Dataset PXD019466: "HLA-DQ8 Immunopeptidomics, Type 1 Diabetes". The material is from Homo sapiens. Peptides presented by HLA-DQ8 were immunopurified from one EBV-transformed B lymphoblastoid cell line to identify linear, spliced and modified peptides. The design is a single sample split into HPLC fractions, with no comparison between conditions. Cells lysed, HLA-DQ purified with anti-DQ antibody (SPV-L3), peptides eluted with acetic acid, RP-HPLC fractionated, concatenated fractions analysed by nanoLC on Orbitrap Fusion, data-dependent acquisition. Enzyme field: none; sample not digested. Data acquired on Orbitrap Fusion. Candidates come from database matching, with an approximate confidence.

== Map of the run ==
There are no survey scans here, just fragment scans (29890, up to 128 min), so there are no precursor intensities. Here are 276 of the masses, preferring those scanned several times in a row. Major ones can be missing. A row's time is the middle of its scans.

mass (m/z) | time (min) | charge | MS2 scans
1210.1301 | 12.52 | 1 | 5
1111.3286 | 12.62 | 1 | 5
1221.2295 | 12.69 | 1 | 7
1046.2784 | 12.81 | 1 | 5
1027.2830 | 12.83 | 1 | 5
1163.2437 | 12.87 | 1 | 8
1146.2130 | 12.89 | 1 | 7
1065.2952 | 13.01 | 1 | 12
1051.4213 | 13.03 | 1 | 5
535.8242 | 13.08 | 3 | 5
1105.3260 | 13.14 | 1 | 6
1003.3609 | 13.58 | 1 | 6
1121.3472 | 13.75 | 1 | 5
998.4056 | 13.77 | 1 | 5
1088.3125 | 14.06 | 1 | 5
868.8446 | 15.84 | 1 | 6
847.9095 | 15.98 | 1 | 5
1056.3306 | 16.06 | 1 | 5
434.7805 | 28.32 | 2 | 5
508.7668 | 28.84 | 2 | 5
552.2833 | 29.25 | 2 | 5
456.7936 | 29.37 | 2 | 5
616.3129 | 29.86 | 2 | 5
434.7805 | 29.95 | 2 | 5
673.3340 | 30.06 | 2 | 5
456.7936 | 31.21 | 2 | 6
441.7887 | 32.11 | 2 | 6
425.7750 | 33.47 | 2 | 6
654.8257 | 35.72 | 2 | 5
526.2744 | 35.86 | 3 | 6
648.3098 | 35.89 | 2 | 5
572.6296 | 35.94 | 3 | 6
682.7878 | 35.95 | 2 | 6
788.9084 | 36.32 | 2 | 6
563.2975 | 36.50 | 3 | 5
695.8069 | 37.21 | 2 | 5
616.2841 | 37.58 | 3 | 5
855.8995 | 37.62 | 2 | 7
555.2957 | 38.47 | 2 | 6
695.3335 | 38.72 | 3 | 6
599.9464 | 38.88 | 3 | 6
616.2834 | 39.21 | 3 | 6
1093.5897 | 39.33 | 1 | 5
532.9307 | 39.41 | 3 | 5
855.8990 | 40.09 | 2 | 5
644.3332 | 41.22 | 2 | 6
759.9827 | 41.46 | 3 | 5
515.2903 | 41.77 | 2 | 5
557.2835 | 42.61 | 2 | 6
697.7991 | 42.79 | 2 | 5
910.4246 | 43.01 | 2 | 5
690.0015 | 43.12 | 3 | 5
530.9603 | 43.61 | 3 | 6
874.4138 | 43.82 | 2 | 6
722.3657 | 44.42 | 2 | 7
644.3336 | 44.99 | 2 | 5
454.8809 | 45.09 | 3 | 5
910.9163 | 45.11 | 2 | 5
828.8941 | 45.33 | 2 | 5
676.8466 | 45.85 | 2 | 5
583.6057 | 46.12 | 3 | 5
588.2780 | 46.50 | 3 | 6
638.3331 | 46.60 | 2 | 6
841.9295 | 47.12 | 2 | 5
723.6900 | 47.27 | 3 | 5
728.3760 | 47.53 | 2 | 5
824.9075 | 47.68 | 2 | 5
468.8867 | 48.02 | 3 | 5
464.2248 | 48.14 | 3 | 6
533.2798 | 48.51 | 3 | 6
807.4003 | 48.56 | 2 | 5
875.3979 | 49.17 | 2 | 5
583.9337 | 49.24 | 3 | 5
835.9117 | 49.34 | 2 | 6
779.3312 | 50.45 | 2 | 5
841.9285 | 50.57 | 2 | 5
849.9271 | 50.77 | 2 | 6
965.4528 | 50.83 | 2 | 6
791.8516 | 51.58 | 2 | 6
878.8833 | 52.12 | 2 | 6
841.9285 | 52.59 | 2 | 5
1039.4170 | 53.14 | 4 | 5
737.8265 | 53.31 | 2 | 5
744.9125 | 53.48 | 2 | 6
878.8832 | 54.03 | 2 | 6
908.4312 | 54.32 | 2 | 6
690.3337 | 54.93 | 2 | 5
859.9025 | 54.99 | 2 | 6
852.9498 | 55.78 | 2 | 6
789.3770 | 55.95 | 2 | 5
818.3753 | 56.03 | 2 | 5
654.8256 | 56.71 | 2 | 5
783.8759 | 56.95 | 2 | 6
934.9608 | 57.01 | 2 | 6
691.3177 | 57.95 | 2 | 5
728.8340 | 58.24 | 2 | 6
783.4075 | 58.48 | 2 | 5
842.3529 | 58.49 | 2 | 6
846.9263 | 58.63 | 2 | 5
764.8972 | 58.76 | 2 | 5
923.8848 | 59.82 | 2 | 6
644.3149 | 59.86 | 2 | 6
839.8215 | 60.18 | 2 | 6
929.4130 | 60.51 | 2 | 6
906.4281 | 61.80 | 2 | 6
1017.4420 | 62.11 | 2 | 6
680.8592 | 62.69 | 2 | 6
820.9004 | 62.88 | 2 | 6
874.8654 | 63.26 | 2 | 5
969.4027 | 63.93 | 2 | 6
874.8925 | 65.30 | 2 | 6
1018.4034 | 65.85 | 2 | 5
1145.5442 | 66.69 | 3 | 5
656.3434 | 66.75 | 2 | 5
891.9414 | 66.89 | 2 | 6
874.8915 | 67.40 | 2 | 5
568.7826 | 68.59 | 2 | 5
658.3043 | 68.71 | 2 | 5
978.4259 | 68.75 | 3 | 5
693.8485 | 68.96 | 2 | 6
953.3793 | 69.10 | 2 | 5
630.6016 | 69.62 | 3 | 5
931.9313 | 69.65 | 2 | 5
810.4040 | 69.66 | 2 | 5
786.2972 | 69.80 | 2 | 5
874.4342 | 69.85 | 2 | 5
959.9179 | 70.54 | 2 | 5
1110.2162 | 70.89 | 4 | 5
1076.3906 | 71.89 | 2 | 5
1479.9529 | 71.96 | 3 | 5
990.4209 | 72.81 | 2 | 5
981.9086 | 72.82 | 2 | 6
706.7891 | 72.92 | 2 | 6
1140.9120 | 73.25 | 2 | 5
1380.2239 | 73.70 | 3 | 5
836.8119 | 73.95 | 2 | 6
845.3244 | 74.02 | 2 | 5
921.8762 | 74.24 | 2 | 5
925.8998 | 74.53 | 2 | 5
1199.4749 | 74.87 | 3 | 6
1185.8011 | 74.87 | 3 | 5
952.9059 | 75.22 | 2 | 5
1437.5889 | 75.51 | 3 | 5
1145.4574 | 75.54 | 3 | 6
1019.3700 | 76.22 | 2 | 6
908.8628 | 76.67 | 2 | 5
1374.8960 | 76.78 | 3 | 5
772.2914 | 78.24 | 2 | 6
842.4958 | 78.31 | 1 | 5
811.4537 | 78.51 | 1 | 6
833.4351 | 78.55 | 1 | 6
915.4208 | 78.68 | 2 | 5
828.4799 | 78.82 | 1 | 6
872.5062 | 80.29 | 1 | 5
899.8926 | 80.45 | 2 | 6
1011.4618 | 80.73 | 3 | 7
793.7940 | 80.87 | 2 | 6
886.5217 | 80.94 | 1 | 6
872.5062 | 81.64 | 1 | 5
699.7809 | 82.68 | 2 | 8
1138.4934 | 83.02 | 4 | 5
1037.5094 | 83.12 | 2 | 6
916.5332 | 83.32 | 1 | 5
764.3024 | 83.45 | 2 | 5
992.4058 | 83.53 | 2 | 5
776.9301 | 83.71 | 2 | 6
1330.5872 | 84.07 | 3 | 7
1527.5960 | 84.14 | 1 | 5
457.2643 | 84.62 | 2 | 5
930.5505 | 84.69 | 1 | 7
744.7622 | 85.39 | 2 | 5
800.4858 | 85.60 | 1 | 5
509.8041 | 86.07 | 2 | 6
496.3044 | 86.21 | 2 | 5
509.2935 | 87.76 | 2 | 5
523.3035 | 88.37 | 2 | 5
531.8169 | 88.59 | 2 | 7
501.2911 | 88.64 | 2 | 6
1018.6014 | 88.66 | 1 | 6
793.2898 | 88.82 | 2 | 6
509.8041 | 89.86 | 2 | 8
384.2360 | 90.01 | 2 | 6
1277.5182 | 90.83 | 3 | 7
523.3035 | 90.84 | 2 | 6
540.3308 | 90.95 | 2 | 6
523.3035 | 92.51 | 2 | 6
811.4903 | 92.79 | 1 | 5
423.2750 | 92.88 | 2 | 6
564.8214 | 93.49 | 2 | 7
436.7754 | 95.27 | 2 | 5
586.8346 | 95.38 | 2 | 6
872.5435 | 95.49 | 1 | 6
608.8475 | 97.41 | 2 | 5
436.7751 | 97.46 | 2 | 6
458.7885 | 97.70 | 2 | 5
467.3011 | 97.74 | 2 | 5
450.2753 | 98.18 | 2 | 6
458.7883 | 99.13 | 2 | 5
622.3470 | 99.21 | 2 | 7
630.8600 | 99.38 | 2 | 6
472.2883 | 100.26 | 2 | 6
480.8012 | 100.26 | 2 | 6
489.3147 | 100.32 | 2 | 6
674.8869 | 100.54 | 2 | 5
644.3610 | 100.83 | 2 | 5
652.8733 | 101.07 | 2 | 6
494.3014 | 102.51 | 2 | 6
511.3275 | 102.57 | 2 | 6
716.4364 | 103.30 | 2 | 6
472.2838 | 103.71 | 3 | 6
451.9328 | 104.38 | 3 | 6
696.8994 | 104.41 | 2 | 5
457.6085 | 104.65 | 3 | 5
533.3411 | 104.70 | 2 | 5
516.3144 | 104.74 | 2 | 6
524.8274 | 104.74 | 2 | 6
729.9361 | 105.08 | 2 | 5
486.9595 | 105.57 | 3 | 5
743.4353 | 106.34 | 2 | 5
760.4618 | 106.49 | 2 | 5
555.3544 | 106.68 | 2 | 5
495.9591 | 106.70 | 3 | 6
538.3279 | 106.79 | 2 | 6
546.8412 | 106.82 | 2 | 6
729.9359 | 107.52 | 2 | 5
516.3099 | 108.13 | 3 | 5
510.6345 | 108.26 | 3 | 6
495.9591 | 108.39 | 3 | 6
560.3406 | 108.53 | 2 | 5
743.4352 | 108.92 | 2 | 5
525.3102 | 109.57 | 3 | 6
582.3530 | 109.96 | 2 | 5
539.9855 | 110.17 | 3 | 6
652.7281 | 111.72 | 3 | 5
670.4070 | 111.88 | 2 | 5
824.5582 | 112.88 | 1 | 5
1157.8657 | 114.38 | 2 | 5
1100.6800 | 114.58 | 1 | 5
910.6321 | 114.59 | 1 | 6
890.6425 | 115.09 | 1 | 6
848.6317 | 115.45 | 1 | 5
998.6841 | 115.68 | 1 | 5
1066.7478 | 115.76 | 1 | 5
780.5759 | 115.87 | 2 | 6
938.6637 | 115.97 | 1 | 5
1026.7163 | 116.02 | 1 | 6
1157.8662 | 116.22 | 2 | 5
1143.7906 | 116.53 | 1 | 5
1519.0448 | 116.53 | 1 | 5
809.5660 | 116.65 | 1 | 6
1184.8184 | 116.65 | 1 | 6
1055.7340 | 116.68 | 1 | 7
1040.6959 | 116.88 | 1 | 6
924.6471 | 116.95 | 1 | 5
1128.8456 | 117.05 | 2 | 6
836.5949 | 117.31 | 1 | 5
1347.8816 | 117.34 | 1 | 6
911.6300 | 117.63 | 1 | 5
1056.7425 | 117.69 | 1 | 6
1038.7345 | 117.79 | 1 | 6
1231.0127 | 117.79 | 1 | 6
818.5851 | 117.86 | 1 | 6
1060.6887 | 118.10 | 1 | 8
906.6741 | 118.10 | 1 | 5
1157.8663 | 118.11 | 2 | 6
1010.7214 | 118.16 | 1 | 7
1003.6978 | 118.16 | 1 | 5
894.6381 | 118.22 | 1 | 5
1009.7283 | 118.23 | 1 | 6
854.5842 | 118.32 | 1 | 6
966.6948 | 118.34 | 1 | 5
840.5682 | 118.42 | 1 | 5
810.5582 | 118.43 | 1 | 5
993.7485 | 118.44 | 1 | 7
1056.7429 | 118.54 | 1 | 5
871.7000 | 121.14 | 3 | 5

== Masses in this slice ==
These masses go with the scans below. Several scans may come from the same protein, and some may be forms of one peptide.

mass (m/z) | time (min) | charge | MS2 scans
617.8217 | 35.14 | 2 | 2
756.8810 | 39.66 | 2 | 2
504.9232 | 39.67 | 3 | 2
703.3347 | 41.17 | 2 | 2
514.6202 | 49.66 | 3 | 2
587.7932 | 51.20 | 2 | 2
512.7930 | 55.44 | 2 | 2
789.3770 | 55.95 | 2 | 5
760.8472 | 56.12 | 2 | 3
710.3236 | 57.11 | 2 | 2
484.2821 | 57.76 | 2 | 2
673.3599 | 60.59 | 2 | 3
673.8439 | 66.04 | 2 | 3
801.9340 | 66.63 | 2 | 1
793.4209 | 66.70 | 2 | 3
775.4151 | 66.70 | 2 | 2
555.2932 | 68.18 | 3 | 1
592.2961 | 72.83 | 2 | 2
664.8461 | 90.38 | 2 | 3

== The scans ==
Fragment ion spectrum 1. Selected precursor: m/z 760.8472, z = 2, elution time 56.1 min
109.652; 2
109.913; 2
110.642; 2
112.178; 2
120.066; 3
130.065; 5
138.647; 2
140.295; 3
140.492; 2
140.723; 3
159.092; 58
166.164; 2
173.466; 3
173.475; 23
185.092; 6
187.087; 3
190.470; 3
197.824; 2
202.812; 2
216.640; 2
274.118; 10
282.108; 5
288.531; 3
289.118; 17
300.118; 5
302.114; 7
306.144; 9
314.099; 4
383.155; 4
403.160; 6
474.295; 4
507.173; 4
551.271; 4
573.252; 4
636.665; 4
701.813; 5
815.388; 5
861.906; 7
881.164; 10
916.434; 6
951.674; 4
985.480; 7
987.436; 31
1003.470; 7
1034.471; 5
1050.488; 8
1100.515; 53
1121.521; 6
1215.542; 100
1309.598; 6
Interpretation: DPSTATREEIDWT
Match confidence: very high
Close rivals: n/a
Annotated peaks: 120.066 = y1; 159.092 = immonium W; 185.092 = a2; 274.118 = int(DW-CO); 282.108 = b3-H2O; 300.118 = b3; 302.114 = int(DW); 306.144 = y2; 383.155 = b4-H2O; 403.160 = y3-H2O; 573.252 = b6; 987.436 = b9; 1100.515 = b10; 1215.542 = b11

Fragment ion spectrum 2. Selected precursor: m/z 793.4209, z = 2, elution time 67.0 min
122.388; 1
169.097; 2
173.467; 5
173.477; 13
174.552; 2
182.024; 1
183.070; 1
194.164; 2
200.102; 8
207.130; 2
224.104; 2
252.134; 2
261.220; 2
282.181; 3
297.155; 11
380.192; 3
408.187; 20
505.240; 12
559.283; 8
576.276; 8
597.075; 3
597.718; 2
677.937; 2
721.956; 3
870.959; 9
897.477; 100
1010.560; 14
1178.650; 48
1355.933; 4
Interpretation: [Gln->pyro-Glu]-QPAQPALPIQPEGTR
Match confidence: high
Close rivals: n/a
Annotated peaks: 169.097 = int(PA); 200.102 = int(AQ); 252.134 = a3; 282.181 = int(PAL); 297.155 = int(PAQ); 380.192 = a4; 408.187 = b4; 505.240 = b5; 559.283 = y5; 576.276 = b6; 897.477 = y8; 1010.560 = y9; 1178.650 = y11

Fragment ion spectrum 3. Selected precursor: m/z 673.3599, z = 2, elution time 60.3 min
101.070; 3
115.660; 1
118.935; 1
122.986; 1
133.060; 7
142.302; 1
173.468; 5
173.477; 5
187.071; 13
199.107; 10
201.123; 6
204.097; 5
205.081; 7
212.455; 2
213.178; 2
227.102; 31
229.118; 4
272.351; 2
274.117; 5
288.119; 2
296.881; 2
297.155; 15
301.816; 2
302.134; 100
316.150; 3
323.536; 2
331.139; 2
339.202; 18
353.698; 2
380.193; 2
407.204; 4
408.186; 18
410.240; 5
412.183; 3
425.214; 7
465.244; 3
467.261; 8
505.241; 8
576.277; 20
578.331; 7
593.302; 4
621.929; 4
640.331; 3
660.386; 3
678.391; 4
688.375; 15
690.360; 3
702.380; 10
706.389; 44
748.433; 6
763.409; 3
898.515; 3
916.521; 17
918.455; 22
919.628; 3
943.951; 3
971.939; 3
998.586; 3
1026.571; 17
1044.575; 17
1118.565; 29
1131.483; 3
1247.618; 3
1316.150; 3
Interpretation: QPAQPALPIQPEG
Match confidence: very high
Close rivals: n/a
Annotated peaks: 101.070 = a1; 187.071 = y2-H2O; 199.107 = int(PE-CO); 205.081 = y2; 227.102 = int(PE); 297.155 = b3; 302.134 = y3; 339.202 = int(PIQ); 407.204 = b4-H2O; 408.186 = b4-NH3; 410.240 = int(QPAL); 412.183 = y4-H2O; 425.214 = b4; 465.244 = int(PAQPA); 505.241 = b5-NH3; 576.277 = b6-NH3; 578.331 = int(PAQPAL); 593.302 = b6; 640.331 = y6; 678.391 = a7; 688.375 = b7-H2O; 706.389 = b7; 898.515 = b9-H2O; 916.521 = b9; 1026.571 = b10-H2O; 1044.575 = b10

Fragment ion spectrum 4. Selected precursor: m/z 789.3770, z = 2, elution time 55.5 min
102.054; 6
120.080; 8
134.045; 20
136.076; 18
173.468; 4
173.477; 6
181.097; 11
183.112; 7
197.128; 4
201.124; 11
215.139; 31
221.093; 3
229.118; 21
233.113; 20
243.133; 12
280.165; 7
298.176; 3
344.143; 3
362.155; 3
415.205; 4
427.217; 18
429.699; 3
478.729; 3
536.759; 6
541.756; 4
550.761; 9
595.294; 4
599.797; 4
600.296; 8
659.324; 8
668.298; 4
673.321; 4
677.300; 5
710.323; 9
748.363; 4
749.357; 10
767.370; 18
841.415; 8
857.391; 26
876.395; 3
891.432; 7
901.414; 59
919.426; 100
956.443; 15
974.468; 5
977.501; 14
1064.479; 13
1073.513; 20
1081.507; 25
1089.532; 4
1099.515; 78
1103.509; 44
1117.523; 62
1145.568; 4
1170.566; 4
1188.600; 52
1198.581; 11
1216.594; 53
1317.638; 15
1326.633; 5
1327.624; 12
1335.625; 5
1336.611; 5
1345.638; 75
Interpretation: EIFDSRGNPTVEVD
Match confidence: very high
Close rivals: n/a
Annotated peaks: 102.054 = a1; 120.080 = immonium F; 134.045 = y1; 183.112 = int(TV-H2O); 201.124 = int(TV); 215.139 = a2; 229.118 = int(VE); 233.113 = y2; 243.133 = b2; 280.165 = int(PTV-H2O); 298.176 = int(PTV); 344.143 = y3-H2O; 362.155 = y3; 415.205 = int(SRGN); 427.217 = int(PTVE); 599.797 = b11-H2O^2; 659.324 = y6; 673.321 = b12^2; 748.363 = b6; 891.432 = a8; 901.414 = b8-H2O; 919.426 = b8; 1073.513 = y10; 1089.532 = a10; 1099.515 = b10-H2O; 1117.523 = b10; 1188.600 = a11; 1198.581 = b11-H2O; 1216.594 = b11; 1317.638 = a12; 1327.624 = b12-H2O; 1335.625 = y12; 1345.638 = b12

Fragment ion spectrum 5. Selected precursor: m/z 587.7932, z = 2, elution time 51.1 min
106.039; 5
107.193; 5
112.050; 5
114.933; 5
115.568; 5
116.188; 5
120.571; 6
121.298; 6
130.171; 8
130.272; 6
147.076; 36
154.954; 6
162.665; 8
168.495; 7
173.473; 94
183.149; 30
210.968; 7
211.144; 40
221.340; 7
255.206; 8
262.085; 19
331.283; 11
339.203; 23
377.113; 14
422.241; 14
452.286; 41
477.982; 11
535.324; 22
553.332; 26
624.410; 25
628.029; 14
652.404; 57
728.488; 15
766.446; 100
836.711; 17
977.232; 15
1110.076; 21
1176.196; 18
Interpretation: LPIGATVNM[Oxidation]DGA
Match confidence: very high
Close rivals: n/a
Annotated peaks: 147.076 = y2; 183.149 = a2; 211.144 = b2; 262.085 = int(NM[Oxidation]); 339.203 = int(PIGA); 377.113 = int(NM[Oxidation]D); 452.286 = b5; 535.324 = b6-H2O; 553.332 = b6; 624.410 = a7; 652.404 = b7; 766.446 = b8

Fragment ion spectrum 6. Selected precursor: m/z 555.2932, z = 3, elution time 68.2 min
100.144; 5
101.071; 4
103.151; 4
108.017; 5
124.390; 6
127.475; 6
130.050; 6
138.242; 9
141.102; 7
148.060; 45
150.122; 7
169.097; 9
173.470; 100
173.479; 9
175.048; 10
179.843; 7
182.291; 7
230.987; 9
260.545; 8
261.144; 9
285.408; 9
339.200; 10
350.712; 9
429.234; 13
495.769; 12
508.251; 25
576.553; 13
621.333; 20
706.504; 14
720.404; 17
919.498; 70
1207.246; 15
Interpretation: NPAPQIVQAASSAPALE
Match confidence: high
Close rivals: n/a
Annotated peaks: 101.071 = immonium Q; 130.050 = y1-H2O; 141.102 = int(PA-CO); 148.060 = y1; 169.097 = int(PA); 261.144 = y2; 339.200 = int(PQI); 429.234 = y4; 508.251 = b5; 621.333 = b6; 720.404 = b7; 919.498 = b9

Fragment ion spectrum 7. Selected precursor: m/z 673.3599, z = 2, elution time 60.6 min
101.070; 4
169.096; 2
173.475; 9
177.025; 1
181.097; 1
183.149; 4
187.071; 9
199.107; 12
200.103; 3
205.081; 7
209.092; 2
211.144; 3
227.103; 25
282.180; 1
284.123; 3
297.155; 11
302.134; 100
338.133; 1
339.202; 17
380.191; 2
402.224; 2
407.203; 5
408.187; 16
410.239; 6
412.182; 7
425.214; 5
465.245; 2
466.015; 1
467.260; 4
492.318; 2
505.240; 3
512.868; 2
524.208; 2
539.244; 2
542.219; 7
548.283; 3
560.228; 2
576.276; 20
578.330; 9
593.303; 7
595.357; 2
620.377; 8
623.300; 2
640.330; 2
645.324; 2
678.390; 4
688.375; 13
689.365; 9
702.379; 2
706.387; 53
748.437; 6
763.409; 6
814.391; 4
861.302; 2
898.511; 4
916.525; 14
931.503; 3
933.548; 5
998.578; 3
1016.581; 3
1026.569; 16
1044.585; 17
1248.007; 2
Same precursor as scan 3 and at about the same time. Recurring here: scan 3's b4, b6, b7, b9, b10, y2, y3 and y6.
Interpretation: QPAQPALPIQPEG
Match confidence: very high
Close rivals: n/a
Annotated peaks: 101.070 = a1; 169.096 = int(PA); 183.149 = int(LP-CO); 187.071 = y2-H2O; 199.107 = int(PE-CO); 200.103 = int(AQ); 205.081 = y2; 209.092 = b2-NH3; 211.144 = int(LP); 227.103 = int(PE); 282.180 = int(PAL); 284.123 = y3-H2O; 297.155 = b3; 302.134 = y3; 339.202 = int(PIQ); 407.203 = b4-H2O; 408.187 = b4-NH3; 410.239 = int(QPAL); 412.182 = y4-H2O; 425.214 = b4; 465.245 = int(PAQPA); 492.318 = int(PALPI); 505.240 = b5-NH3; 576.276 = b6-NH3; 578.330 = int(PAQPAL); 593.303 = b6; 620.377 = int(PALPIQ); 623.300 = y6-NH3; 640.330 = y6; 678.390 = a7; 688.375 = b7-H2O; 689.365 = b7-NH3; 706.387 = b7; 898.511 = b9-H2O; 916.525 = b9; 1016.581 = a10; 1026.569 = b10-H2O; 1044.585 = b10

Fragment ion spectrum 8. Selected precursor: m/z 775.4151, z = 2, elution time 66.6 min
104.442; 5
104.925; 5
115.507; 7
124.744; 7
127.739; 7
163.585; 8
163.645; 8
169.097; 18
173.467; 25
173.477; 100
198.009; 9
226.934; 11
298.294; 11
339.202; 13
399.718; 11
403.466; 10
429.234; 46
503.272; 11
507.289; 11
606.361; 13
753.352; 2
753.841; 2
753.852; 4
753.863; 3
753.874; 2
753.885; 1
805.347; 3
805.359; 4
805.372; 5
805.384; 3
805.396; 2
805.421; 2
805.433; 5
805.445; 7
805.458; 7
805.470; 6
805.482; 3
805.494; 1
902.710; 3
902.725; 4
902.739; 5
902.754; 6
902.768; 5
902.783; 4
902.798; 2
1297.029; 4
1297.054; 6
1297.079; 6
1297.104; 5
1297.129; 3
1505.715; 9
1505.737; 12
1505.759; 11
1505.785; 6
Against scan 6, the neutral mass is about 114.04 Da lighter. Recurring here: scan 6's y4. Moved by the same mass: that scan's b6 to 507.289 (b5 here), b7 to 606.361 (b6 here), b9 to 805.458 (b8 here).
Interpretation: PAPQIVQAASSAPALE
Match confidence: high
Close rivals: n/a
Annotated peaks: 169.097 = b2; 429.234 = y4; 507.289 = b5; 606.361 = b6; 805.458 = b8

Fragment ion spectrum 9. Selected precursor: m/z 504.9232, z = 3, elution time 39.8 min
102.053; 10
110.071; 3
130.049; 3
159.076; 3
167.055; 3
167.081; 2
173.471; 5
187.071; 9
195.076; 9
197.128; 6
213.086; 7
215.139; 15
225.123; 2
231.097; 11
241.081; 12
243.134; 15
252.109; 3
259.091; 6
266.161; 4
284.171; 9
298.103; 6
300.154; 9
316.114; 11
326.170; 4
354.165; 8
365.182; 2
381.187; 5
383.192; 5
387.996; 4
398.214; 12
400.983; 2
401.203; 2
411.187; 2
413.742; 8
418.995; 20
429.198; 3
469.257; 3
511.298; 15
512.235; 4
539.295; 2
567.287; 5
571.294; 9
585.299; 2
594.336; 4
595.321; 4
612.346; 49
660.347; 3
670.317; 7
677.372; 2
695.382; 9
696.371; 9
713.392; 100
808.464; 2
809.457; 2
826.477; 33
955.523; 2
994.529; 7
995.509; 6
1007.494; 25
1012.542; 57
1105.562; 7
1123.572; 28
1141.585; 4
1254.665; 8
Interpretation: EELEGEITTLNHK
Match confidence: very high
Close rivals: n/a
Annotated peaks: 110.071 = immonium H; 159.076 = int(EG-CO); 187.071 = int(EG); 197.128 = int(IT-H2O); 215.139 = int(IT); 225.123 = int(EL-H2O); 231.097 = a2; 241.081 = b2-H2O; 243.134 = int(EL); 252.109 = int(NH); 259.091 = b2; 266.161 = y2-H2O; 284.171 = y2; 298.103 = int(EGE-H2O); 300.154 = int(LEG); 316.114 = int(EGE); 354.165 = b3-H2O; 381.187 = y3-NH3; 398.214 = y3; 401.203 = int(GEIT); 413.742 = y7^2; 429.198 = int(ELEG); 469.257 = y8-H2O^2; 511.298 = y4; 571.294 = y10^2; 594.336 = y5-H2O; 595.321 = y5-NH3; 612.346 = y5; 695.382 = y6-H2O; 696.371 = y6-NH3; 713.392 = y6; 808.464 = y7-H2O; 809.457 = y7-NH3; 826.477 = y7; 955.523 = y8; 994.529 = y9-H2O; 995.509 = y9-NH3; 1012.542 = y9; 1123.572 = y10-H2O; 1141.585 = y10; 1254.665 = y11

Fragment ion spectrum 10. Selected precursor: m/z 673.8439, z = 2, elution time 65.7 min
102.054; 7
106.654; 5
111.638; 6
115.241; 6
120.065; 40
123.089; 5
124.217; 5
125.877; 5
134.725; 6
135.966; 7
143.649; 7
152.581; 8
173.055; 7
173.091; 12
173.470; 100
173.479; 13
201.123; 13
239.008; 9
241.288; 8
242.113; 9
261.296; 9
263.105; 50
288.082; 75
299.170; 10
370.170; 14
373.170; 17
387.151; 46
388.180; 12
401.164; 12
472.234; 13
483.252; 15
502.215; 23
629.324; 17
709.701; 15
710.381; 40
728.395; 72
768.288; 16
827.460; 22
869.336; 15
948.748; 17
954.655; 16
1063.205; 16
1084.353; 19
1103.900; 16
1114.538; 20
Interpretation: TASAGIQVVGDDLT
Match confidence: very high
Close rivals: n/a
Annotated peaks: 102.054 = y1-H2O; 120.065 = y1; 173.091 = b2; 242.113 = b3-H2O; 288.082 = int(GDD); 299.170 = int(GIQ); 370.170 = b5-H2O; 387.151 = int(VGDD); 388.180 = b5; 401.164 = int(GDDL); 483.252 = b6-H2O; 502.215 = y5-H2O; 629.324 = b7; 710.381 = b8-H2O; 728.395 = b8; 827.460 = b9; 1114.538 = b12

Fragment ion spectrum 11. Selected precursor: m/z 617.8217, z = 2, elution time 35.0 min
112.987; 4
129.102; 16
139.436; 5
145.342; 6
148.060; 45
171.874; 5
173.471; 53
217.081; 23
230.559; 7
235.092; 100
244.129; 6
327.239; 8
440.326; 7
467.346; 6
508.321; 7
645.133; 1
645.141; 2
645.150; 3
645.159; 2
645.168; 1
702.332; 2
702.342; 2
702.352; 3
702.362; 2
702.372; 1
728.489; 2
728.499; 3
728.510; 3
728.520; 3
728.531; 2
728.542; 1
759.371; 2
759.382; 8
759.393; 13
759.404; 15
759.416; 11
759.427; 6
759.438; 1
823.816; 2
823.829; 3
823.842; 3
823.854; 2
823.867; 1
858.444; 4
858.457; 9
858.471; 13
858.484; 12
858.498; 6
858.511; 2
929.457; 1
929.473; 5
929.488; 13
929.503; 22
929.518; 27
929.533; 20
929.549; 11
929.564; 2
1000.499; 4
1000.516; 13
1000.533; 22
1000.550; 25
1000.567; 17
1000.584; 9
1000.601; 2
Interpretation: KVVIGM[Oxidation]DVAASE
Match confidence: very high
Close rivals: n/a
Annotated peaks: 148.060 = y1; 217.081 = y2-H2O; 235.092 = y2; 327.239 = b3; 440.326 = b4; 759.404 = b7; 858.471 = b8; 929.518 = b9; 1000.550 = b10

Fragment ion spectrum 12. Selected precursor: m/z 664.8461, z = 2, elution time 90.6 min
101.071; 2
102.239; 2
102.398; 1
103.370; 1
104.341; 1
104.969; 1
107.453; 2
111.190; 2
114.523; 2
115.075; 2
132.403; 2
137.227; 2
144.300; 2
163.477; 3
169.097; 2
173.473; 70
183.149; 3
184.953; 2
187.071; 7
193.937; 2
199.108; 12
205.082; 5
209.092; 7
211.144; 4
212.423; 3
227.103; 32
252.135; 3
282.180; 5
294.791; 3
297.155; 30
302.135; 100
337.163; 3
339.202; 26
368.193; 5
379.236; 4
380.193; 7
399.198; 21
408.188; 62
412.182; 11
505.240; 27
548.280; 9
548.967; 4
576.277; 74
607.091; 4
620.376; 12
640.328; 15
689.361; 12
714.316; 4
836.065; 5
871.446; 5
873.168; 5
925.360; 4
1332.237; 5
Relative to scan 3, this peptide measures about 17.03 Da lighter. Recurring here: scan 3's y2, y3 and y6. Shifted by that mass: that scan's b4 to 408.188, b6 to 576.277, b7 to 689.361.
Interpretation: [Gln->pyro-Glu]-QPAQPALPIQPEG
Match confidence: very high
Close rivals: n/a
Annotated peaks: 101.071 = immonium Q; 169.097 = int(PA); 183.149 = int(LP-CO); 187.071 = y2-H2O; 199.108 = int(PE-CO); 205.082 = y2; 209.092 = b2; 211.144 = int(LP); 227.103 = int(PE); 252.135 = a3; 282.180 = int(PAL); 297.155 = int(PAQ); 302.135 = y3; 339.202 = int(PIQ); 368.193 = int(AQPA); 379.236 = int(PALP); 380.193 = a4; 408.188 = b4; 412.182 = y4-H2O; 505.240 = b5; 548.280 = a6; 576.277 = b6; 620.376 = int(PALPIQ); 640.328 = y6; 689.361 = b7

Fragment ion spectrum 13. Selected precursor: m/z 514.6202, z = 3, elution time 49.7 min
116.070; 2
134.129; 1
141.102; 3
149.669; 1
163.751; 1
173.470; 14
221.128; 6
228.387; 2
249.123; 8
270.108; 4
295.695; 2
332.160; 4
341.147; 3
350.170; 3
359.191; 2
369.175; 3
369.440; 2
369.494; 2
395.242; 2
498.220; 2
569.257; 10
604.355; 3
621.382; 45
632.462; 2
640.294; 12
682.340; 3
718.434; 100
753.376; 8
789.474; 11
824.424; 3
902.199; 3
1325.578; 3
Interpretation: APGDVEALAPPVRHL
Match confidence: high
Close rivals: n/a
Annotated peaks: 141.102 = a2; 270.108 = int(PGD); 341.147 = b4; 369.175 = int(PGDV); 395.242 = y7^2; 498.220 = int(PGDVE); 569.257 = b6; 604.355 = y5-NH3; 621.382 = y5; 640.294 = b7; 718.434 = y6; 753.376 = b8; 789.474 = y7; 824.424 = b9

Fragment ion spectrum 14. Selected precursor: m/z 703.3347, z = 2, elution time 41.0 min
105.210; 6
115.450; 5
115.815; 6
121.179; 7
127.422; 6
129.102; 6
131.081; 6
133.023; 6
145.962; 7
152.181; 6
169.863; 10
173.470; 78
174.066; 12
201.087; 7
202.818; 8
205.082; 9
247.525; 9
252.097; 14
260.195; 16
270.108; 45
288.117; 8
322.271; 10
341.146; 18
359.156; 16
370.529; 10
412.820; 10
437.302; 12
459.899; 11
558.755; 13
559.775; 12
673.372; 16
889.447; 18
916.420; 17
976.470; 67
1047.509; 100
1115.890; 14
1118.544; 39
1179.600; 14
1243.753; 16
Interpretation: [Acetyl]-ASSAASSEHFEKL
Match confidence: very high
Close rivals: n/a
Annotated peaks: 201.087 = b2; 260.195 = y2; 270.108 = b3-H2O; 288.117 = b3; 341.146 = b4-H2O; 359.156 = b4; 559.775 = y10^2; 673.372 = y5; 889.447 = y7; 976.470 = y8; 1047.509 = y9; 1118.544 = y10

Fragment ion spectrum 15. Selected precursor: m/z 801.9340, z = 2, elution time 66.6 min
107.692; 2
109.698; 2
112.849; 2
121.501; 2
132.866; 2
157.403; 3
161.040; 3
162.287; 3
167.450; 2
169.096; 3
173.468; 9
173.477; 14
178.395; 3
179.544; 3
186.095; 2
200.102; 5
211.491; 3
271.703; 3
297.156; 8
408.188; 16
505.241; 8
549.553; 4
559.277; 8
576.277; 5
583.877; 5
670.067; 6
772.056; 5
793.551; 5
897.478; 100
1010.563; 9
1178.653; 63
Compared with scan 2, the neutral mass is about 17.03 Da heavier. Shared peaks include that scan's y8, y9 and y11.
Interpretation: QPAQPALPIQPEGTR
Match confidence: high
Close rivals: n/a
Annotated peaks: 169.096 = int(PA); 200.102 = int(AQ); 297.156 = b3; 408.188 = b4-NH3; 505.241 = b5-NH3; 576.277 = b6-NH3; 897.478 = y8; 1010.563 = y9; 1178.653 = y11

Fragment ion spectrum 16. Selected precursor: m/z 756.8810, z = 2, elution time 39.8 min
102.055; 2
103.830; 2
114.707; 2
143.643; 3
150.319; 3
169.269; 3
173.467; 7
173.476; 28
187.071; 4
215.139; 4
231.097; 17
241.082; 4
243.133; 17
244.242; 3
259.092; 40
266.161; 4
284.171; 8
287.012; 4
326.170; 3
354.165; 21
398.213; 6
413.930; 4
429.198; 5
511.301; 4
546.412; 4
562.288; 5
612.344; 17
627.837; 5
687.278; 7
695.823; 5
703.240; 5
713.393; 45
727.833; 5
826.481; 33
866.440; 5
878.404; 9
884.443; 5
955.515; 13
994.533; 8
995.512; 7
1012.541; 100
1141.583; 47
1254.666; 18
The same neutral mass as scan 9, at another charge and at about the same time. The peaks in common include that scan's y4, y5, y6, y7, y8, y9, y10 and y11.
Interpretation: EELEGEITTLNHK
Match confidence: very high
Close rivals: n/a
Annotated peaks: 102.055 = a1; 187.071 = int(EG); 215.139 = int(IT); 231.097 = a2; 241.082 = b2-H2O; 243.133 = int(EL); 259.092 = b2; 266.161 = y2-H2O; 284.171 = y2; 354.165 = b3-H2O; 398.213 = y3; 429.198 = int(ELEG); 511.301 = y4; 562.288 = y10-H2O^2; 612.344 = y5; 627.837 = y11^2; 687.278 = b6; 713.393 = y6; 826.481 = y7; 955.515 = y8; 994.533 = y9-H2O; 995.512 = y9-NH3; 1012.541 = y9; 1141.583 = y10; 1254.666 = y11

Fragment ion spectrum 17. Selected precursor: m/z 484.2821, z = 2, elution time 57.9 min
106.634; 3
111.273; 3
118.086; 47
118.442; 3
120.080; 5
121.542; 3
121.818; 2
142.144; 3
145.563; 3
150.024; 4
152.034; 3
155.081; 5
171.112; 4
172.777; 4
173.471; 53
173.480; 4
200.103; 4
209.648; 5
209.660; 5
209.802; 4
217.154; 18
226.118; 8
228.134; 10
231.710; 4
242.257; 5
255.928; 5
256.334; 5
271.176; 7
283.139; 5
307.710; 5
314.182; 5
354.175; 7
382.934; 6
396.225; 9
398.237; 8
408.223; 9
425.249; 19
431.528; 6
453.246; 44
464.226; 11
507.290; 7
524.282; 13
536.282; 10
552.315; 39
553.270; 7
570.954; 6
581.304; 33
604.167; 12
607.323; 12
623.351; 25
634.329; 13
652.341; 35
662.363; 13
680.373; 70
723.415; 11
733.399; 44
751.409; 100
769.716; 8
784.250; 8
Interpretation: GPGAAVVAGAVV
Match confidence: very high
Close rivals: n/a
Annotated peaks: 118.086 = y1; 155.081 = b2; 171.112 = int(AV); 200.103 = int(GAA); 217.154 = y2; 226.118 = int(PGA); 228.134 = int(VAG); 283.139 = b4; 354.175 = b5; 396.225 = int(PGAAV); 425.249 = a6; 453.246 = b6; 552.315 = b7; 623.351 = b8; 662.363 = b9-H2O; 680.373 = b9; 723.415 = a10; 733.399 = b10-H2O; 751.409 = b10

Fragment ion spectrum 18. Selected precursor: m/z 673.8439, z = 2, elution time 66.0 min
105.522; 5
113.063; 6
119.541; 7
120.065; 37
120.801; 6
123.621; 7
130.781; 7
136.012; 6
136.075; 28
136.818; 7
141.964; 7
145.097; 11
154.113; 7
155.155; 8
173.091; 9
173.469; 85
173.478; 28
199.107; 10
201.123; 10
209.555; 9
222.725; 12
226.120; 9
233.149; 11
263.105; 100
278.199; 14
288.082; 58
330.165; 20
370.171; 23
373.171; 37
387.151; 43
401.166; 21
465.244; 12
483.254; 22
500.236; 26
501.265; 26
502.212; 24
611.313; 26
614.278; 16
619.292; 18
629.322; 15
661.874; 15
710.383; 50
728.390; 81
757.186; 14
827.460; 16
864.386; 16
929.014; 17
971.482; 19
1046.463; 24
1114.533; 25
The same precursor as scan 10 and at about the same time. Shared peaks include scan 10's b2, b7, b8, b9, b12 and y1.
Interpretation: TASAGIQVVGDDLT
Match confidence: very high
Close rivals: n/a
Annotated peaks: 120.065 = y1; 145.097 = a2; 173.091 = b2; 233.149 = y2; 288.082 = int(GDD); 330.165 = y3-H2O; 370.171 = b5-H2O; 387.151 = int(VGDD); 401.166 = int(GDDL); 483.254 = b6-H2O; 501.265 = b6; 502.212 = y5-H2O; 611.313 = b7-H2O; 619.292 = y6; 629.322 = b7; 710.383 = b8-H2O; 728.390 = b8; 827.460 = b9; 1114.533 = b12

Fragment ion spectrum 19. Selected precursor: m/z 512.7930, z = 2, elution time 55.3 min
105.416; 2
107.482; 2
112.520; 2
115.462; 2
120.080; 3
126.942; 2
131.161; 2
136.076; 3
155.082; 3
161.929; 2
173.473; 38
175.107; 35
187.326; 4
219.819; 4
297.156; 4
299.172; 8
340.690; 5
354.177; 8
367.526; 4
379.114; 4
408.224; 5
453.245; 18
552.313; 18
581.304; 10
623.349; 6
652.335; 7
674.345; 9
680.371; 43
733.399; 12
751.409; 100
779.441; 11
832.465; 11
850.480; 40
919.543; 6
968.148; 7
Compared with scan 17, the neutral mass is about 57.02 Da heavier. Recurring here: scan 17's b2, b5, b6, b7, b8, b9 and b10. Shifted by that mass: that scan's y1 to 175.107 (y2 here).
Interpretation: GPGAAVVAGAVVG
Match confidence: high
Close rivals: n/a
Annotated peaks: 155.082 = b2; 175.107 = y2; 297.156 = int(PGAA); 299.172 = int(GAAV); 354.177 = b5; 453.245 = b6; 552.313 = b7; 623.349 = b8; 680.371 = b9; 733.399 = b10-H2O; 751.409 = b10; 832.465 = b11-H2O; 850.480 = b11

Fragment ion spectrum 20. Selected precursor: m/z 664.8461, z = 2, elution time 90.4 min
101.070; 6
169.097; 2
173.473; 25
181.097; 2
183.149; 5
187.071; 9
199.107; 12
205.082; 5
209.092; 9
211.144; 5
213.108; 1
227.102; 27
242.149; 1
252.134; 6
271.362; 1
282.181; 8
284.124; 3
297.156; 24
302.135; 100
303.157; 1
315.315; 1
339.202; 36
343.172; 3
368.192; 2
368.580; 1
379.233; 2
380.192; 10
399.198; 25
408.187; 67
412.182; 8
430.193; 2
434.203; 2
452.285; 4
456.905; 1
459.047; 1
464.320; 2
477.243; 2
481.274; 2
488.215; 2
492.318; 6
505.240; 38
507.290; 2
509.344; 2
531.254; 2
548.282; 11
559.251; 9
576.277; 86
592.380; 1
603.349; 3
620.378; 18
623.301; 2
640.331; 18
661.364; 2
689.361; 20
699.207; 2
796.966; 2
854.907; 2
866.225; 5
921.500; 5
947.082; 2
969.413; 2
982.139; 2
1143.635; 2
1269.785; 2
Same precursor as scan 12 and at about the same time. Shared peaks include scan 12's b2, b4, b5, b6, b7, y2, y3 and y6.
Interpretation: [Gln->pyro-Glu]-QPAQPALPIQPEG
Match confidence: very high
Close rivals: n/a
Annotated peaks: 101.070 = immonium Q; 169.097 = int(PA); 181.097 = a2; 183.149 = int(LP-CO); 187.071 = y2-H2O; 199.107 = int(PE-CO); 205.082 = y2; 209.092 = b2; 211.144 = int(LP); 227.102 = int(PE); 242.149 = int(IQ); 252.134 = a3; 282.181 = int(PAL); 284.124 = y3-H2O; 297.156 = int(PAQ); 302.135 = y3; 339.202 = int(PIQ); 368.192 = int(AQPA); 379.233 = int(PALP); 380.192 = a4; 408.187 = b4; 412.182 = y4-H2O; 430.193 = y4; 452.285 = int(LPIQ); 477.243 = a5; 488.215 = b5-NH3; 492.318 = int(PALPI); 505.240 = b5; 548.282 = a6; 559.251 = b6-NH3; 576.277 = b6; 620.378 = int(PALPIQ); 623.301 = y6-NH3; 640.331 = y6; 661.364 = a7; 689.361 = b7; 921.500 = y9

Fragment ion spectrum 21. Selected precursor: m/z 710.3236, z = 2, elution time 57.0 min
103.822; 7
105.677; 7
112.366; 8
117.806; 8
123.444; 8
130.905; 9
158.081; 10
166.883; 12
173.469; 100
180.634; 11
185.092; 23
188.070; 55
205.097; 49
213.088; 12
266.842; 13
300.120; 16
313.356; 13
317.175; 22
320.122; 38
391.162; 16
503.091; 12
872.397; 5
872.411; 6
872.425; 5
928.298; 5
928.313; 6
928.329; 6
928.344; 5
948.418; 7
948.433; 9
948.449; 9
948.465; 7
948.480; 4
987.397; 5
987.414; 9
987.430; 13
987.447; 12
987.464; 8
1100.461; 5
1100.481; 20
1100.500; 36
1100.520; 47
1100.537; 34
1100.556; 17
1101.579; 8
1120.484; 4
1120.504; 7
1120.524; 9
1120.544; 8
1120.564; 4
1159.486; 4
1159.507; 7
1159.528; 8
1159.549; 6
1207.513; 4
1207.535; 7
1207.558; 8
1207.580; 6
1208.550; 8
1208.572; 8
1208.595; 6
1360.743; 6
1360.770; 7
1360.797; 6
Against scan 1, this peptide measures about 101.05 Da lighter. Shared peaks include that scan's b3, b9 and b10. Shifted by that mass: that scan's y2 to 205.097 (y1 here).
Interpretation: DPSTATREEIDW
Match confidence: very high
Close rivals: n/a
Annotated peaks: 185.092 = a2; 205.097 = y1; 213.088 = b2; 300.120 = b3; 320.122 = y2; 948.449 = y7; 987.430 = b9; 1100.520 = b10; 1120.524 = y9; 1207.558 = y10

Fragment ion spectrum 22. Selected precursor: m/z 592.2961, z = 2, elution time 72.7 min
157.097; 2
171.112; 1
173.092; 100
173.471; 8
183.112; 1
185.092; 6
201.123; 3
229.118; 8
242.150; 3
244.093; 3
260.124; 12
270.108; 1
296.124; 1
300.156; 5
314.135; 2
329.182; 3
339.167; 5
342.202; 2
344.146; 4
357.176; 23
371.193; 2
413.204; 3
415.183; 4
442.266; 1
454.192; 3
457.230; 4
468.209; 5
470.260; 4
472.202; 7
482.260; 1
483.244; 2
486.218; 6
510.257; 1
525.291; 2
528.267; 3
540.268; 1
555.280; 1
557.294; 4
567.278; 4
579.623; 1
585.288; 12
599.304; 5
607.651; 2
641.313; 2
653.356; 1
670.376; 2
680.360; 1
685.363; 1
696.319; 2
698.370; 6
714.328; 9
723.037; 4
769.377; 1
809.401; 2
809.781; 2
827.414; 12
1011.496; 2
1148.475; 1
Interpretation: LDLDAGLEPSPG
Match confidence: very high
Close rivals: n/a
Annotated peaks: 157.097 = int(PS-CO); 171.112 = int(GL); 173.092 = y2; 185.092 = int(PS); 201.123 = a2; 229.118 = b2; 242.150 = int(AGL); 244.093 = int(DAG); 260.124 = y3; 296.124 = int(EPS-H2O); 300.156 = int(LDA); 314.135 = int(EPS); 339.167 = y4-H2O; 342.202 = b3; 344.146 = int(DLD); 357.176 = y4; 371.193 = int(AGLE); 415.183 = int(DLDA); 457.230 = b4; 468.209 = y5-H2O; 486.218 = y5; 510.257 = b5-H2O; 528.267 = b5; 557.294 = a6; 567.278 = b6-H2O; 585.288 = b6; 599.304 = y6; 670.376 = a7; 680.360 = b7-H2O; 698.370 = b7; 809.401 = b8-H2O; 827.414 = b8; 1011.496 = b10

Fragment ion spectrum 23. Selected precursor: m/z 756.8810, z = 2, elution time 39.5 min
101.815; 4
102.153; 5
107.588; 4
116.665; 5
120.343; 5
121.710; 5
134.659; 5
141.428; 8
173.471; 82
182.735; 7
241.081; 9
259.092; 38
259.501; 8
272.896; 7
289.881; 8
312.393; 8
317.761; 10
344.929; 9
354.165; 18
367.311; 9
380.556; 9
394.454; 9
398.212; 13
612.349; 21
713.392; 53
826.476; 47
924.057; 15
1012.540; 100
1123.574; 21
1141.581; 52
Same precursor as scan 16 and at about the same time. Shared peaks include that scan's b2, y3, y5, y6, y7, y9 and y10.
Interpretation: EELEGEITTLNHK
Match confidence: very high
Close rivals: n/a
Annotated peaks: 241.081 = b2-H2O; 259.092 = b2; 354.165 = b3-H2O; 398.212 = y3; 612.349 = y5; 713.392 = y6; 826.476 = y7; 1012.540 = y9; 1123.574 = y10-H2O; 1141.581 = y10

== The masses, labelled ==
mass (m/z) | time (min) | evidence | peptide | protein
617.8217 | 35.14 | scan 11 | KVVIGM[Oxidation]DVAASE | ENO1 (or a close relative)
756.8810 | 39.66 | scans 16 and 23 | EELEGEITTLNHK | BST2
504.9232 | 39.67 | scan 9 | EELEGEITTLNHK | BST2
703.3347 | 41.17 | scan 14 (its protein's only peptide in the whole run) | [Acetyl]-ASSAASSEHFEKL | VTI1B (rests on one peptide)
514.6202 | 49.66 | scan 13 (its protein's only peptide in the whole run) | APGDVEALAPPVRHL | ADGRE5 (rests on one peptide)
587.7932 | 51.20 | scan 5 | LPIGATVNM[Oxidation]DGA | SLC1A4 (or a close relative)
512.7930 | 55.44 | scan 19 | GPGAAVVAGAVVG | ESAM
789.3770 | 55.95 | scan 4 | EIFDSRGNPTVEVD | ENO1
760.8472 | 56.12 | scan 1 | DPSTATREEIDWT | STX6
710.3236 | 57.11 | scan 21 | DPSTATREEIDW | STX6
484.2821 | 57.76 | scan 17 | GPGAAVVAGAVV | ESAM
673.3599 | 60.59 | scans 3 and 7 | QPAQPALPIQPEG | PIP4P2
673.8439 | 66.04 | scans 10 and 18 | TASAGIQVVGDDLT | ENO1
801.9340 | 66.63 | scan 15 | QPAQPALPIQPEGTR | PIP4P2
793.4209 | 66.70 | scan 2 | [Gln->pyro-Glu]-QPAQPALPIQPEGTR | PIP4P2
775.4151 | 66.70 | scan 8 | PAPQIVQAASSAPALE | NDFIP2
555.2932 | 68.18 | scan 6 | NPAPQIVQAASSAPALE | NDFIP2
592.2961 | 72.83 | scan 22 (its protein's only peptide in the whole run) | LDLDAGLEPSPG | IL21R (rests on one peptide)
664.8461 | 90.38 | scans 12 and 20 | [Gln->pyro-Glu]-QPAQPALPIQPEG | PIP4P2

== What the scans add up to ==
- Scans 1 and 21: 2 peptides of Syntaxin-6 (STX6, O43752). These scans cover residues 34-46 of its 255 residues.
- Scans 2, 3, 7, 12, 15 and 20: 2 peptides of Type 2 phosphatidylinositol 4,5-bisphosphate 4-phosphatase (PIP4P2, Q8N4L2). These scans cover residues 137-151 of its 257 residues.
- Scans 4, 10, 11 and 18: 3 peptides of Alpha-enolase (ENO1, P06733). These scans cover residues 10-23, 239-250 and 308-321 of its 434 residues. 1 of the peptides could also come from a close relative.
- Scans 6 and 8: 2 peptides of NEDD4 family-interacting protein 2 (NDFIP2, Q9NV92). These scans cover residues 127-143 of its 336 residues.
- Scans 17 and 19: 2 peptides of Endothelial cell-selective adhesion molecule (ESAM, Q96AP7). These scans cover residues 244-256 of its 390 residues.